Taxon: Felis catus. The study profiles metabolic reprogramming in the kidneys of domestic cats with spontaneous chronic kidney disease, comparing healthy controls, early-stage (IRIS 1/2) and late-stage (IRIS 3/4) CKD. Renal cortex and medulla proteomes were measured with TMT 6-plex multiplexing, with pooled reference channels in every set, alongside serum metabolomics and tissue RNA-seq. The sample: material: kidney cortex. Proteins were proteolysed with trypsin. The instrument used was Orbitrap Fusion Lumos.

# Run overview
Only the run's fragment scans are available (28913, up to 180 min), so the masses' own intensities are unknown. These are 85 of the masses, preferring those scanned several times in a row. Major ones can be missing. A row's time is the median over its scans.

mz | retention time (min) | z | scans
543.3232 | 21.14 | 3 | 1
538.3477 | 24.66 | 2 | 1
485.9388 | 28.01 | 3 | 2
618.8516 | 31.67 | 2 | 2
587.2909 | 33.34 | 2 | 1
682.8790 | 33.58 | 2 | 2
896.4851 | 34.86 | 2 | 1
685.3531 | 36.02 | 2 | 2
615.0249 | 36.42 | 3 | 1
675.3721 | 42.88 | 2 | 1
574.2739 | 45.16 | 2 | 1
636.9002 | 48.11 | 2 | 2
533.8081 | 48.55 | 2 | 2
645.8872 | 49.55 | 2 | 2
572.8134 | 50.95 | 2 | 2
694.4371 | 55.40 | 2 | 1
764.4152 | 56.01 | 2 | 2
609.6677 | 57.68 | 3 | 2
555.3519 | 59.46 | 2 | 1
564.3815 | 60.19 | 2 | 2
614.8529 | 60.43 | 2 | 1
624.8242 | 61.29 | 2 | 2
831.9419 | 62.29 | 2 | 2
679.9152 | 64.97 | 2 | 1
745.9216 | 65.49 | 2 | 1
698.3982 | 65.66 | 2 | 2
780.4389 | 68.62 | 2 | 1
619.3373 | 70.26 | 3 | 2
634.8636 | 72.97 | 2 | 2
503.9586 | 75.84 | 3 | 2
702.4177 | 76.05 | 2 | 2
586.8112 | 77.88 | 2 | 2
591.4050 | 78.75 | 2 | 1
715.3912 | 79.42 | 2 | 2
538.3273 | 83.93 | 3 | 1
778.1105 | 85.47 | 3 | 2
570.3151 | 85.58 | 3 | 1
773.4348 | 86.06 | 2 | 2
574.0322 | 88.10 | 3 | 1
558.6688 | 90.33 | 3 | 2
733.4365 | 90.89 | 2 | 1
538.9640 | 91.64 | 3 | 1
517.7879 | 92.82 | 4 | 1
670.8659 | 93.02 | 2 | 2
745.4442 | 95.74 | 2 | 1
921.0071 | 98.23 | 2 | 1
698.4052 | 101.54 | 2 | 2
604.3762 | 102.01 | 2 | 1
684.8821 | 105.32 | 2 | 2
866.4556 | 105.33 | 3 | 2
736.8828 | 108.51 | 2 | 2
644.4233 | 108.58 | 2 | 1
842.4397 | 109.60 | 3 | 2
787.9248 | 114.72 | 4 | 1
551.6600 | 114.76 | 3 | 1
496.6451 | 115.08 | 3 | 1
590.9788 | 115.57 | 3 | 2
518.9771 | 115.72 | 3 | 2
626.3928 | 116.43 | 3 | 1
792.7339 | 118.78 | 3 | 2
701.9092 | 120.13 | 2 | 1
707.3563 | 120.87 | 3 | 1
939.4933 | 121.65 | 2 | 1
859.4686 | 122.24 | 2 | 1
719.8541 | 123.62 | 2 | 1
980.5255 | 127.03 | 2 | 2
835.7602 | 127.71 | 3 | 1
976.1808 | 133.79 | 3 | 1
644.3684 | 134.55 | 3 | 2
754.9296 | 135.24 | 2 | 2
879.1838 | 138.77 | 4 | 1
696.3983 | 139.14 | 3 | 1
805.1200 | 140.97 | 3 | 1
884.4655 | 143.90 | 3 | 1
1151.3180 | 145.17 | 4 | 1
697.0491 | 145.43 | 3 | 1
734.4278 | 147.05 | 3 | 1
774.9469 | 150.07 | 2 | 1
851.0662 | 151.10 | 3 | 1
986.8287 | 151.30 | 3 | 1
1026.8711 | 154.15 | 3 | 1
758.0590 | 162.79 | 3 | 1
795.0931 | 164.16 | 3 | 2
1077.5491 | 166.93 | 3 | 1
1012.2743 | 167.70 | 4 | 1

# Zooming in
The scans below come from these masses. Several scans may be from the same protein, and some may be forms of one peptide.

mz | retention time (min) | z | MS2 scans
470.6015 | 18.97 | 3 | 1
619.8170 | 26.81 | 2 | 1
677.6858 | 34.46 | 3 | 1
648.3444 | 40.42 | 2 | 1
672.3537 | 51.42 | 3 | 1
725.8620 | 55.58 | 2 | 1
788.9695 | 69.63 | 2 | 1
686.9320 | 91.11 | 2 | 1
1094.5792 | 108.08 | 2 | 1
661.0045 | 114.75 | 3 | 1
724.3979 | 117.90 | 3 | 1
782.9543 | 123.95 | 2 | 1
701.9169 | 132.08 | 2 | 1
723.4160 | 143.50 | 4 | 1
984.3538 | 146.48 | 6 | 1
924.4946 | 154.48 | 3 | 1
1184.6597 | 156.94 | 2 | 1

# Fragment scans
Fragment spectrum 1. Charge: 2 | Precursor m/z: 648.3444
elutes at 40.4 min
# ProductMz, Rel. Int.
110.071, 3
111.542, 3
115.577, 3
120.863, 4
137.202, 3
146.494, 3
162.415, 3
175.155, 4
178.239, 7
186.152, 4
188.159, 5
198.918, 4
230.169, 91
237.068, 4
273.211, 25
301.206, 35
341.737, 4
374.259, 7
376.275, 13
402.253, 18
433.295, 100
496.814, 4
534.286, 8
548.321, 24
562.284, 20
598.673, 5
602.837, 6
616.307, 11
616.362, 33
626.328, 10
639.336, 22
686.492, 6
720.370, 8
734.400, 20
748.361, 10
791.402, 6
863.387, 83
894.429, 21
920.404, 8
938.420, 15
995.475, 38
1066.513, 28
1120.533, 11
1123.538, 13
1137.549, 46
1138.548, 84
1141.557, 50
What each peak is: none made
Best match: unidentified

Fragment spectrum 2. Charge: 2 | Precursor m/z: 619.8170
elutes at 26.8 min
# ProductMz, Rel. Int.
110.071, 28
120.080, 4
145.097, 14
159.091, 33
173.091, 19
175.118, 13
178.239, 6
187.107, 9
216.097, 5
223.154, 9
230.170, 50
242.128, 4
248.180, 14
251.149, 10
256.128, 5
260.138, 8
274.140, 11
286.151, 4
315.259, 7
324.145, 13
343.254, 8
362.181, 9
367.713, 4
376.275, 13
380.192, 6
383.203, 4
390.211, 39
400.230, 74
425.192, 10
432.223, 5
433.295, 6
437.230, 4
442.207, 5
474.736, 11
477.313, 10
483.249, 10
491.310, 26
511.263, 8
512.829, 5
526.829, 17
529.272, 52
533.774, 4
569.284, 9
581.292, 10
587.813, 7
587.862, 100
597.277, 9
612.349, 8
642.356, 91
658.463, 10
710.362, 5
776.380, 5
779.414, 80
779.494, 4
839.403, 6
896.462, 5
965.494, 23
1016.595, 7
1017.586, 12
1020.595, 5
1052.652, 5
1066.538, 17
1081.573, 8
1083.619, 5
What each peak is: {"175.118": "y1+", "400.230": "y4+", "529.272": "y5+", "642.356": "y6+", "779.414": "y7+", "390.211": "y7++", "965.494": "y8+", "483.249": "y8++", "1066.538": "y9+", "533.774": "y9++", "173.091": "b2+", "274.140": "b3+", "597.277": "b5+", "710.362": "b6+", "839.403": "b7+", "286.151": "y3-NH3+", "383.203": "y4-NH3+", "511.263": "y5-H2O+", "474.736": "y8-NH3++", "256.128": "b3-H2O+", "442.207": "b4-H2O+", "145.097": "a2+", "569.284": "a5+", "223.154": "int HL-CO", "251.149": "int HL", "324.145": "int WH", "362.181": "int HLE-H2O", "380.192": "int HLE", "425.192": "int TWH", "437.230": "int WHL", "110.071": "immonium H", "159.091": "immonium W"}
Best match: TATWHLEPAGR (confidence 0.99)
From: Acyl-CoA thioesterase 2 (LOC101092274, A0ABI8A1C5)

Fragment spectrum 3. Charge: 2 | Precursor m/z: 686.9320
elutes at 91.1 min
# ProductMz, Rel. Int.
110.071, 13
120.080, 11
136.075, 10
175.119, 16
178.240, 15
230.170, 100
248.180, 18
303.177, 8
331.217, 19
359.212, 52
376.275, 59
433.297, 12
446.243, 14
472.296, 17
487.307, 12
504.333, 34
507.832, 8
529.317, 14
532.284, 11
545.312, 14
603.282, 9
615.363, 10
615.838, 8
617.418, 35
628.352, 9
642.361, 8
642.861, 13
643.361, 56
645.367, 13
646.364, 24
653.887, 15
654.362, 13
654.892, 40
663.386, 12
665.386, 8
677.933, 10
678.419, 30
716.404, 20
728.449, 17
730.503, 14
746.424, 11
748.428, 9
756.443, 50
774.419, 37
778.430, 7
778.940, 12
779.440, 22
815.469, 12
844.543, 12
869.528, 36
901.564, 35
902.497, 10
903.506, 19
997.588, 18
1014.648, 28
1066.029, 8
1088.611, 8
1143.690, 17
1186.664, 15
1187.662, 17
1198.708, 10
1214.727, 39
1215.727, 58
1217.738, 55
What each peak is: {"376.275": "y1+", "504.333": "y2+", "617.418": "y3+", "730.503": "y4+", "844.543": "y5+", "901.564": "y6+", "1014.648": "y7+", "507.832": "y7++", "359.212": "b1+", "472.296": "b2+", "529.317": "b3+", "643.361": "b4+", "756.443": "b5+", "869.528": "b6+", "997.588": "b7+", "487.307": "y2-NH3+", "331.217": "a1+", "615.363": "a4+", "728.449": "a5+", "678.419": "prec-NH3++", "230.170": "tag ion"}
Best match: (tmt)-ELGNIIQK(tmt) (confidence 0.99)
From: C6H2-type domain-containing protein (METAP1, A0ABI7ZYM2)

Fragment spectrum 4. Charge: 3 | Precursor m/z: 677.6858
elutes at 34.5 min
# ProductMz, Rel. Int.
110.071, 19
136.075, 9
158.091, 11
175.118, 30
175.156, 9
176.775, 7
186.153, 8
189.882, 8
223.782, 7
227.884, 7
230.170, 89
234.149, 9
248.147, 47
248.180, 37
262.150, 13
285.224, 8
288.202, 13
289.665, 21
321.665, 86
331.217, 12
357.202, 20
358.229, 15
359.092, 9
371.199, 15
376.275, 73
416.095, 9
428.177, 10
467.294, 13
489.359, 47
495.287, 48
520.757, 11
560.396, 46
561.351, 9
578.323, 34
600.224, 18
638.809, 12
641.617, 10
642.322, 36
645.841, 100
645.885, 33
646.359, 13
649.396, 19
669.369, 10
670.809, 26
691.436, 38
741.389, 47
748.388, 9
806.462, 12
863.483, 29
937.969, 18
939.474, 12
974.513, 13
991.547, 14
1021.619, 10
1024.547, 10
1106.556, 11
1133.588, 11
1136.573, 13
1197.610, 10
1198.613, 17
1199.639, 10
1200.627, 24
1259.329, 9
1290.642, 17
What each peak is: {"376.275": "y1+", "489.359": "y2+", "560.396": "y3+", "691.436": "y4+", "806.462": "y5+", "863.483": "y6+", "991.547": "y7+", "1290.642": "y10+", "358.229": "b2+", "495.287": "b3+", "248.147": "b3++", "642.322": "b4+", "321.665": "b4++", "741.389": "b5+", "371.199": "b5++", "520.757": "b8++", "670.809": "b11++", "974.513": "y7-NH3+", "578.323": "b4-CH4SO+", "467.294": "a3+", "428.177": "int PSDQ", "600.224": "int PSDQGD", "110.071": "immonium H", "230.170": "tag ion"}
Best match: (tmt)-AGHM(ox)VPSDQGDMALK(tmt) (confidence 0.99)
From: Carboxypeptidase (SCPEP1, A0ABI7ZWC6)

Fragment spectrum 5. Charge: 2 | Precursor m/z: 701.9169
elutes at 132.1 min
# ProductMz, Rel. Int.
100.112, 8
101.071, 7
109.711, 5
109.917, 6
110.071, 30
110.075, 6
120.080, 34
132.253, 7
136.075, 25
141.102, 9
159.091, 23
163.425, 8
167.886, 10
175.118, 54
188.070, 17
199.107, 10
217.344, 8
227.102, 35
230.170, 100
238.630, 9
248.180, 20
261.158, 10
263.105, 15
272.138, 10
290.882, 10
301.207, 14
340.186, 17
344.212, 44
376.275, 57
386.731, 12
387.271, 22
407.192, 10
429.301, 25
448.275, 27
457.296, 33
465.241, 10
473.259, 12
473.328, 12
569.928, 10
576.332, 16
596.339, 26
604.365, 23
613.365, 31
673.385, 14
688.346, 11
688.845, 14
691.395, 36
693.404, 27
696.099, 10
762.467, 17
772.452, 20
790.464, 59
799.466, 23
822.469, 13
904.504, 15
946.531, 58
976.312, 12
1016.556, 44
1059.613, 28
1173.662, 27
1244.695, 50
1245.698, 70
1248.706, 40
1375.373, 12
What each peak is: {"175.118": "y1+", "387.271": "y3+", "613.365": "y5+", "799.466": "y7+", "946.531": "y8+", "1059.613": "y9+", "344.212": "b1+", "457.296": "b2+", "604.365": "b3+", "691.395": "b4+", "790.464": "b5+", "1016.556": "b7+", "596.339": "y5-NH3+", "673.385": "b4-H2O+", "772.452": "b5-H2O+", "429.301": "a2+", "762.467": "a5+", "693.404": "prec-NH3++", "199.107": "int PE-CO", "227.102": "int PE", "261.158": "int IF", "340.186": "int PEI", "120.080": "immonium F", "230.170": "tag ion"}
Best match: (tmt)-NIFSVPEIVR (confidence 0.99)
From: Exocyst complex component 3 (EXOC3, A0ABI7VQD9)

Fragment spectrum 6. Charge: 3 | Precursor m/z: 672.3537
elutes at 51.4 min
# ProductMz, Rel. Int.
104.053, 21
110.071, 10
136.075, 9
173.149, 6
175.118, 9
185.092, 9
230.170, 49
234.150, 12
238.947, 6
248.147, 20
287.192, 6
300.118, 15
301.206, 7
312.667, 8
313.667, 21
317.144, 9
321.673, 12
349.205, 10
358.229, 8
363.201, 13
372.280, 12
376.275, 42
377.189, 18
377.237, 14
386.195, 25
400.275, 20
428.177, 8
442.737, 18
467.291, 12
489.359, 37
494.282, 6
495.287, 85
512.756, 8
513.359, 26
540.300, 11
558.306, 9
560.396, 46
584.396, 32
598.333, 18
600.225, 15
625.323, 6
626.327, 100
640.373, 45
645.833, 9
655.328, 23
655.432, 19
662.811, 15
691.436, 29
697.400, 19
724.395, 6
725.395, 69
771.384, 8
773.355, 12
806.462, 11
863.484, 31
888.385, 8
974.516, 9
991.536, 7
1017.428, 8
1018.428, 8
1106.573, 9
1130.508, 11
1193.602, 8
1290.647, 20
Against scan 4, this peptide measures about 16.00 Da lighter. Recurring here: scan 4's y1+, y2+, y3+, y4+, y5+, y6+, y7+ and y10+. Moved by the same mass, divided by the ion's charge: scan 4's b4+ to 626.327, b4++ to 313.667, b5+ to 725.395, b5++ to 363.201, b8++ to 512.756.
What each peak is: {"376.275": "y1+", "489.359": "y2+", "560.396": "y3+", "691.436": "y4+", "806.462": "y5+", "863.484": "y6+", "991.536": "y7+", "1106.573": "y8+", "1193.602": "y9+", "1290.647": "y10+", "645.833": "y10++", "301.206": "b1+", "358.229": "b2+", "495.287": "b3+", "248.147": "b3++", "626.327": "b4+", "313.667": "b4++", "725.395": "b5+", "363.201": "b5++", "512.756": "b8++", "662.811": "b11++", "974.516": "y7-NH3+", "467.291": "a3+", "598.333": "a4+", "697.400": "a5+", "185.092": "int PS", "300.118": "int PSD", "428.177": "int PSDQ", "600.225": "int PSDQGD", "104.053": "immonium M", "110.071": "immonium H", "230.170": "tag ion"}
Best match: (tmt)-AGHMVPSDQGDMALK(tmt) (confidence 0.99)
From: Carboxypeptidase (SCPEP1, A0ABI7ZWC6)

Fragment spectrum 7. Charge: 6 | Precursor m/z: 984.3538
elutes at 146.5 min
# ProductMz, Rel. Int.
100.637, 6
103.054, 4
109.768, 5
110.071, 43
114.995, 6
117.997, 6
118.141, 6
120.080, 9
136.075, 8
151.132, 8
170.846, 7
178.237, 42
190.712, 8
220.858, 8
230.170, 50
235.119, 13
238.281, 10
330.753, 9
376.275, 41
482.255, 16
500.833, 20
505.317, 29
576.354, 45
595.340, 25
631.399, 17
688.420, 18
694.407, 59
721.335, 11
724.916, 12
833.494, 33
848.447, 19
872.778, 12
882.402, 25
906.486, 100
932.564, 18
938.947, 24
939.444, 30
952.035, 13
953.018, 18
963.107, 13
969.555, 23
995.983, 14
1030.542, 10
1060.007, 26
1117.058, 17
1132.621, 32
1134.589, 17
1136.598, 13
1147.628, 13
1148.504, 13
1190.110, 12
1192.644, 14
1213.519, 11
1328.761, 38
What each peak is: none made
Best match: none found

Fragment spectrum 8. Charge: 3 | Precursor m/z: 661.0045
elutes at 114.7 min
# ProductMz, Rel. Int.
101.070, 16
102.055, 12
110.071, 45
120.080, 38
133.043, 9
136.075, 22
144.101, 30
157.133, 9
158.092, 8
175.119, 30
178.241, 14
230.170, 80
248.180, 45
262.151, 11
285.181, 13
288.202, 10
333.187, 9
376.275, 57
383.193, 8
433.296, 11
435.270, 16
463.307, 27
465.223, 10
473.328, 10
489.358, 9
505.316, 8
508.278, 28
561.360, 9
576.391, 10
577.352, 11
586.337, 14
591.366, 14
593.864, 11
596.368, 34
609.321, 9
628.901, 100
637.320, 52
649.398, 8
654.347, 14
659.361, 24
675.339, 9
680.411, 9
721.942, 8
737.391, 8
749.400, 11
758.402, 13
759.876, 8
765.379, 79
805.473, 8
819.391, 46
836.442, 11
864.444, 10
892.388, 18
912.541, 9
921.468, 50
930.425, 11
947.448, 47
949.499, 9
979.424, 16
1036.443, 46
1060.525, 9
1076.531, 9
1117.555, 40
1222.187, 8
What each peak is: {"175.119": "y1+", "288.202": "y2+", "435.270": "y3+", "659.361": "y5+", "819.391": "y6+", "947.448": "y7+", "1060.525": "y8+", "1117.555": "y9+", "508.278": "b2+", "637.320": "b3+", "765.379": "b4+", "864.444": "b5+", "921.468": "b6+", "158.092": "y1-NH3+", "930.425": "y7-NH3+", "465.223": "y7-H2O++", "609.321": "a3+", "101.070": "immonium Q", "102.055": "immonium E", "110.071": "immonium H", "120.080": "immonium F", "133.043": "immonium C(cam)", "230.170": "tag ion"}
Best match: (tmt)-FMEQVGLQC(cam)SHFLR (confidence 0.99)
From: UDP-glucuronosyltransferase (UGT3A2, A0ABI7Y5G0)

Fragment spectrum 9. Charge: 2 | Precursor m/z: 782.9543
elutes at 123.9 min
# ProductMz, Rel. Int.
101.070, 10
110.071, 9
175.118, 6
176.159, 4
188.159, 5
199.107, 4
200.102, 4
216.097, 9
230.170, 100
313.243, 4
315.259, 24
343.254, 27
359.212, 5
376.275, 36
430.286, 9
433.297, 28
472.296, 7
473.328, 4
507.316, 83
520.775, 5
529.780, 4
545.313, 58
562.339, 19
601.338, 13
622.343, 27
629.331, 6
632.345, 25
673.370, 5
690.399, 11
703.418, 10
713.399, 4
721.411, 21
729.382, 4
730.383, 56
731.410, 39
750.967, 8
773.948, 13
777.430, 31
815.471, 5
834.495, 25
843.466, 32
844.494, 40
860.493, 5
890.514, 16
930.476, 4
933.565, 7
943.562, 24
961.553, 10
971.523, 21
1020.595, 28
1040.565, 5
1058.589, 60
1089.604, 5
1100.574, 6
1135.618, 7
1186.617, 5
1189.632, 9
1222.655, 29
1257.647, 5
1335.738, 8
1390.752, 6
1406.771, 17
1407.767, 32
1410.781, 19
What each peak is: {"376.275": "y1+", "507.316": "y2+", "622.343": "y3+", "721.411": "y4+", "834.495": "y5+", "933.565": "y6+", "1020.595": "y7+", "1135.618": "y8+", "1222.655": "y9+", "343.254": "b1+", "430.286": "b2+", "545.313": "b3+", "632.345": "b4+", "731.410": "b5+", "844.494": "b6+", "943.562": "b7+", "1058.589": "b8+", "1189.632": "b9+", "713.399": "b5-H2O+", "315.259": "a1+", "703.418": "a5+", "773.948": "prec-H2O++", "230.170": "tag ion"}
Best match: (tmt)-ISDSVLVDMK(tmt) (confidence 0.99)
From: T-complex protein 1 subunit epsilon (CCT5, A0ABI7YZ56)

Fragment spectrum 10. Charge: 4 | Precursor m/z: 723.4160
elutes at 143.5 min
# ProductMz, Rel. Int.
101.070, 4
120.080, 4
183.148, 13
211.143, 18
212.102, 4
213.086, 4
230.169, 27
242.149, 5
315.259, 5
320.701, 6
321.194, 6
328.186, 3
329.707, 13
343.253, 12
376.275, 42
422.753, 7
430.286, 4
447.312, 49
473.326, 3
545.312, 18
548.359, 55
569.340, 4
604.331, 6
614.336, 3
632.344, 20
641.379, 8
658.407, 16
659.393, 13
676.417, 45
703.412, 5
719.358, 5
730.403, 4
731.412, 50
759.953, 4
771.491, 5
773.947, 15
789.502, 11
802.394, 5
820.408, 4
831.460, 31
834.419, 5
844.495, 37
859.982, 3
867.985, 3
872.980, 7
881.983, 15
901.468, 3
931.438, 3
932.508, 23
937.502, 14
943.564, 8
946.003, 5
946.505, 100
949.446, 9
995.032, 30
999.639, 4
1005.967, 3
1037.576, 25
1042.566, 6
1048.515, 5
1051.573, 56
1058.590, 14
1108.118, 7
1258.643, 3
Against scan 9, this peptide measures about 1325.74 Da heavier. Recurring here: scan 9's b2+, b3+, b4+, b5+, b6+, b7+, b8+ and y1+.
What each peak is: {"376.275": "y1+", "447.312": "y2+", "548.359": "y3+", "676.417": "y4+", "789.502": "y5+", "999.639": "y7+", "343.253": "b1+", "430.286": "b2+", "545.312": "b3+", "632.344": "b4+", "731.412": "b5+", "844.495": "b6+", "943.564": "b7+", "1058.590": "b8+", "773.947": "b10++", "831.460": "b11++", "881.983": "b12++", "946.505": "b13++", "995.032": "b14++", "1051.573": "b15++", "1108.118": "b16++", "658.407": "y4-H2O+", "659.393": "y4-NH3+", "329.707": "y4-H2O++", "771.491": "y5-H2O+", "614.336": "b4-H2O+", "872.980": "b12-H2O++", "937.502": "b13-H2O++", "1042.566": "b15-H2O++", "315.259": "a1+", "183.148": "int PL-CO", "211.143": "int PL", "242.149": "int IQ", "328.186": "int LVD", "604.331": "int DMK(tmt)", "719.358": "int DMK(tmt)D", "101.070": "immonium Q", "230.169": "tag ion"}
Best match: (tmt)-ISDSVLVDMK(tmt)DTEPLIQTAK(tmt) (confidence 0.99)
From: T-complex protein 1 subunit epsilon (CCT5, A0ABI7YZ56)

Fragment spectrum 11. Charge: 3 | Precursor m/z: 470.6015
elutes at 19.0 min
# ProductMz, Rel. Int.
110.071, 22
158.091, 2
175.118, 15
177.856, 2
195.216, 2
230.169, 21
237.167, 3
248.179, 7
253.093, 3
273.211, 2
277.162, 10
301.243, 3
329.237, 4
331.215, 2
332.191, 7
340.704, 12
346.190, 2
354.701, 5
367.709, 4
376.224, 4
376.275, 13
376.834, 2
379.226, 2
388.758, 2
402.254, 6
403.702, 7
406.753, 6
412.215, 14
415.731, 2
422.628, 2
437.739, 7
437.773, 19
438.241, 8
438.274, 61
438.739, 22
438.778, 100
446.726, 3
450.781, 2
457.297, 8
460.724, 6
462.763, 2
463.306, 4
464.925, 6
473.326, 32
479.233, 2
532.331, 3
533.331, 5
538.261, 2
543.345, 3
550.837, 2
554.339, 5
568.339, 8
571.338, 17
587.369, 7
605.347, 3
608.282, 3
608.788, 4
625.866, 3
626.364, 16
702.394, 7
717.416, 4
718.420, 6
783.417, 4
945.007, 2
What each peak is: {"376.275": "y1+", "473.326": "y2+", "237.167": "y2++", "587.369": "y3+", "702.394": "y4+", "329.237": "b1+", "457.297": "b2+", "571.338": "b3+", "354.701": "b4++", "412.215": "b5++", "346.190": "b4-NH3++", "403.702": "b5-NH3++", "460.724": "b6-NH3++", "301.243": "a1+", "543.345": "a3+", "464.925": "prec-NH3+++", "110.071": "immonium H", "230.169": "tag ion"}
Best match: (tmt)-VQNHDNPK(tmt) (confidence 0.99)
From: Iron-sulfur clusters transporter ABCB7, mitochondrial (ABCB7, A0ABI7VSJ8)

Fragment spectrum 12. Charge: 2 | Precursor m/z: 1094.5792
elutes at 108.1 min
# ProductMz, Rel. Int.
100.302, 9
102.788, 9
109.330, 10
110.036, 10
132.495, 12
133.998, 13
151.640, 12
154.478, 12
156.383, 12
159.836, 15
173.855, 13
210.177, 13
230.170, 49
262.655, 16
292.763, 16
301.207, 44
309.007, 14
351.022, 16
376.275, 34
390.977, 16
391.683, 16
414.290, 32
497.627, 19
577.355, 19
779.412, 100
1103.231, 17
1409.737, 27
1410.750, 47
What each peak is: {"376.275": "y1+", "1409.737": "y11+", "301.207": "b1+", "414.290": "b2+", "577.355": "b3+", "779.412": "b5+", "230.170": "tag ion"}
Best match: (tmt)-ALYSDPQSSETSAFVK(tmt) (confidence 0.90)
From: Carboxypeptidase (SCPEP1, A0ABI7ZWC6)

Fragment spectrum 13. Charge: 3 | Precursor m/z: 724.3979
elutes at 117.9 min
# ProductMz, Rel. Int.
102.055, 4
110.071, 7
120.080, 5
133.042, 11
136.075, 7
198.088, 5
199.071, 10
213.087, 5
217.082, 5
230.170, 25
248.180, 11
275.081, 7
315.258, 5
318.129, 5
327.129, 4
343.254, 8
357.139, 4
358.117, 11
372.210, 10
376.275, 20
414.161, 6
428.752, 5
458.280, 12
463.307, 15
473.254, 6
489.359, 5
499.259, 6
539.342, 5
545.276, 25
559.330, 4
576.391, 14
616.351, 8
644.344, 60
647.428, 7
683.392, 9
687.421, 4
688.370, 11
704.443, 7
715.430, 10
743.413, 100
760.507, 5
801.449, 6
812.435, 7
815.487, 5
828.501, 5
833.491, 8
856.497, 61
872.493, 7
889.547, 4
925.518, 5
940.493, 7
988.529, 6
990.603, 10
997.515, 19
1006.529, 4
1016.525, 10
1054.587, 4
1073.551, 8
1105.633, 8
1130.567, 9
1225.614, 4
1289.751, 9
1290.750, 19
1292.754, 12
What each peak is: {"376.275": "y1+", "463.307": "y2+", "576.391": "y3+", "704.443": "y4+", "833.491": "y5+", "616.351": "y9++", "473.254": "b2+", "683.392": "b4+", "812.435": "b5+", "940.493": "b6+", "997.515": "b7+", "1225.614": "b9+", "687.421": "y4-NH3+", "815.487": "y5-H2O+", "102.055": "immonium E", "230.170": "tag ion"}
Best match: (tmt)-NEPLEQGPMIEQLSK(tmt) (confidence 0.99)
From: Large ribosomal subunit protein mL42 (MRPL42, A0ABI7ZNV7)

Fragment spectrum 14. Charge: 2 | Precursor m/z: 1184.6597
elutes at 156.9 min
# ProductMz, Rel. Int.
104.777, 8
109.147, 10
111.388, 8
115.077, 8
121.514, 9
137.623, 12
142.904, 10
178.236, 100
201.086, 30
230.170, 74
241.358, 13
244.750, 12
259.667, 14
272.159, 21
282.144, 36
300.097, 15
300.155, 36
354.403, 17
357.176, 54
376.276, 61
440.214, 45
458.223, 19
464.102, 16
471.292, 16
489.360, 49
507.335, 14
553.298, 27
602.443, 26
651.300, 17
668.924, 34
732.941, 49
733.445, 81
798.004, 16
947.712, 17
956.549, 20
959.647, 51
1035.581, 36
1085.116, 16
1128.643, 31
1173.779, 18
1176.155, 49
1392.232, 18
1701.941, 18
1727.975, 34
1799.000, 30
What each peak is: {"376.276": "y1+", "489.360": "y2+", "602.443": "y3+", "959.647": "y6+", "732.941": "y10++", "201.086": "b2+", "300.155": "b3+", "357.176": "b4+", "458.223": "b5+", "282.144": "b3-H2O+", "440.214": "b5-H2O+", "553.298": "b6-H2O+", "272.159": "a3+", "471.292": "int PFLI", "230.170": "tag ion", "733.445": "y10++ isotope"}
Best match: (ac)-ASVGTLAFDEYGRPFLIIK(tmt) (confidence 0.99)
From: T-complex protein 1 subunit epsilon (CCT5, A0ABI7YZ56)

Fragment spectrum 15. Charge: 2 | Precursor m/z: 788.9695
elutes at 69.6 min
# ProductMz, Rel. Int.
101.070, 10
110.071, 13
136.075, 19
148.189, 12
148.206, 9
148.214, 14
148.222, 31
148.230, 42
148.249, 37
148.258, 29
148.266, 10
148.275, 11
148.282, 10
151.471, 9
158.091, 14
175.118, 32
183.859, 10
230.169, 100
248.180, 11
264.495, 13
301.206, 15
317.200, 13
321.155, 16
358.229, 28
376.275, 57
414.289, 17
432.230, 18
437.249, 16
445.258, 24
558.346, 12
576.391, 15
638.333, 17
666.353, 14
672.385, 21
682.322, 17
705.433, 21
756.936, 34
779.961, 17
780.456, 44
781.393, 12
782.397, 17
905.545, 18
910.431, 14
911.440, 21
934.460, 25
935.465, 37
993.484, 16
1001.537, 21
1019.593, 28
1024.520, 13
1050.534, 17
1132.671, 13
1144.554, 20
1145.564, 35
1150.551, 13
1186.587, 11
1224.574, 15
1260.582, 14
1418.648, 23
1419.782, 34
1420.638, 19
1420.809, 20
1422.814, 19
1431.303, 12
What each peak is: {"376.275": "y1+", "576.391": "y3+", "705.433": "y4+", "905.545": "y6+", "1019.593": "y7+", "1132.671": "y8+", "358.229": "b1+", "445.258": "b2+", "558.346": "b3+", "672.385": "b4+", "1001.537": "b7+", "779.961": "prec-H2O++", "780.456": "prec-NH3++", "101.070": "immonium Q", "230.169": "tag ion"}
Best match: (tmt)-QSINTVESLK(tmt) (confidence 0.99)
From: Exocyst complex component 3 (EXOC3, A0ABI7VQD9)

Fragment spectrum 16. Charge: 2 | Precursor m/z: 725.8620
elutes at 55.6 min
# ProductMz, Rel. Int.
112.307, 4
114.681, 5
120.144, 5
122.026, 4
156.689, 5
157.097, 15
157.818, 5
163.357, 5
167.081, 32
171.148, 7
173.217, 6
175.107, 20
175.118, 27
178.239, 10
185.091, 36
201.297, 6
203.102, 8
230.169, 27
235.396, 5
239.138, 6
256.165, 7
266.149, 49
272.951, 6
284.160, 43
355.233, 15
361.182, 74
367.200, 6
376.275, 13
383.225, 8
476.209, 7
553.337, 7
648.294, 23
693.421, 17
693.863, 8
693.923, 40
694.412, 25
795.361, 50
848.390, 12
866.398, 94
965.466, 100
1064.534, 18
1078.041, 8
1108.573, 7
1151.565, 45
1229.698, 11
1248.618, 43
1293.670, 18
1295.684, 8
What each peak is: none made
Best match: no reliable match

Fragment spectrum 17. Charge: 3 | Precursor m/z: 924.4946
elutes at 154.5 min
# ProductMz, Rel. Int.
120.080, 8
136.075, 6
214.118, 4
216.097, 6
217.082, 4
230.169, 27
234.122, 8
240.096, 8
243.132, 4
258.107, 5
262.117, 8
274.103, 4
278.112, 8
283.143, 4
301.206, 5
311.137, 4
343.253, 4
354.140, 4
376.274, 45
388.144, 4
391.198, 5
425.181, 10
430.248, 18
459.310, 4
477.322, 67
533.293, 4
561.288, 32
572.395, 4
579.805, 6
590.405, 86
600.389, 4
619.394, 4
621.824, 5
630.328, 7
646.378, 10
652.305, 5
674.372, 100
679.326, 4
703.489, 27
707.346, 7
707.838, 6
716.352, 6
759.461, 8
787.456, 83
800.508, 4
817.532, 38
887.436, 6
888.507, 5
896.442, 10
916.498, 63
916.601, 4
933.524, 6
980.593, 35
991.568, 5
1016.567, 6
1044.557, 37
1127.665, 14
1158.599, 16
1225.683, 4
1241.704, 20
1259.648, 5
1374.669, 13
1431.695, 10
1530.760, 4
What each peak is: {"376.274": "y1+", "477.322": "y2+", "590.405": "y3+", "703.489": "y4+", "817.532": "y5+", "980.593": "y6+", "1127.665": "y7+", "1241.704": "y8+", "301.206": "b1+", "430.248": "b2+", "561.288": "b3+", "674.372": "b4+", "787.456": "b5+", "916.498": "b6+", "1044.557": "b7+", "1158.599": "b8+", "1259.648": "b9+", "1374.669": "b10+", "1431.695": "b11+", "1530.760": "b12+", "459.310": "y2-H2O+", "572.395": "y3-H2O+", "800.508": "y5-NH3+", "533.293": "a3+", "646.378": "a4+", "759.461": "a5+", "888.507": "a6+", "1016.567": "a7+", "214.118": "int VN", "216.097": "int NT", "217.082": "int TD", "234.122": "int NF-CO", "240.096": "int EQ-H2O", "243.132": "int IE", "258.107": "int EQ", "262.117": "int NF", "274.103": "int TDG", "278.112": "int YN", "283.143": "int FY-CO", "311.137": "int FY", "388.144": "int NTDG", "391.198": "int YNI", "425.181": "int NFY", "120.080": "immonium F", "136.075": "immonium Y", "230.169": "tag ion"}
Best match: (tmt)-AEMLIEQNTDGVNFYNILTK(tmt) (confidence 0.99)
From: Carboxypeptidase (SCPEP1, A0ABI7ZWC6)

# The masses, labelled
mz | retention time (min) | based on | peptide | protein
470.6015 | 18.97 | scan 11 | (tmt)-VQNHDNPK(tmt) | ABCB7
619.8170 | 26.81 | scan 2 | TATWHLEPAGR | Acyl-CoA thioesterase 2 (A0ABI8A1C5)
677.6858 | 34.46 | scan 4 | (tmt)-AGHM(ox)VPSDQGDMALK(tmt) | SCPEP1
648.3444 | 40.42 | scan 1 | no label | -
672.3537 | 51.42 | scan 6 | (tmt)-AGHMVPSDQGDMALK(tmt) | SCPEP1
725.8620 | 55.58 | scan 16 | no label | -
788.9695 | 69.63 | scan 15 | (tmt)-QSINTVESLK(tmt) | EXOC3
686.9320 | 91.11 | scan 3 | (tmt)-ELGNIIQK(tmt) | METAP1
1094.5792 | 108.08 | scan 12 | (tmt)-ALYSDPQSSETSAFVK(tmt) | SCPEP1
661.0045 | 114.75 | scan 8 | (tmt)-FMEQVGLQC(cam)SHFLR | UGT3A2
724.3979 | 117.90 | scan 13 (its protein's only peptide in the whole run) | (tmt)-NEPLEQGPMIEQLSK(tmt) | MRPL42 (rests on one peptide)
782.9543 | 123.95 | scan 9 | (tmt)-ISDSVLVDMK(tmt) | CCT5
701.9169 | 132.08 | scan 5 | (tmt)-NIFSVPEIVR | EXOC3
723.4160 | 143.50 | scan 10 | (tmt)-ISDSVLVDMK(tmt)DTEPLIQTAK(tmt) | CCT5
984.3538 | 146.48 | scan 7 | no label | -
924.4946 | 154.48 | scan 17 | (tmt)-AEMLIEQNTDGVNFYNILTK(tmt) | SCPEP1
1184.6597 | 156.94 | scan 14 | (ac)-ASVGTLAFDEYGRPFLIIK(tmt) | CCT5

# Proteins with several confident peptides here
- Scans 4, 6, 12 and 17: 3 peptides of Carboxypeptidase (SCPEP1, A0ABI7ZWC6). These scans cover residues 253-272, 398-413 and 426-440 of its 449 residues.
- Scans 5 and 15: 2 peptides of Exocyst complex component 3 (EXOC3, A0ABI7VQD9). These scans cover residues 88-97 and 118-127 of its 766 residues.
- Scans 9, 10 and 14: 3 peptides of T-complex protein 1 subunit epsilon (CCT5, A0ABI7YZ56). These scans cover residues 2-20 and 151-170 of its 541 residues.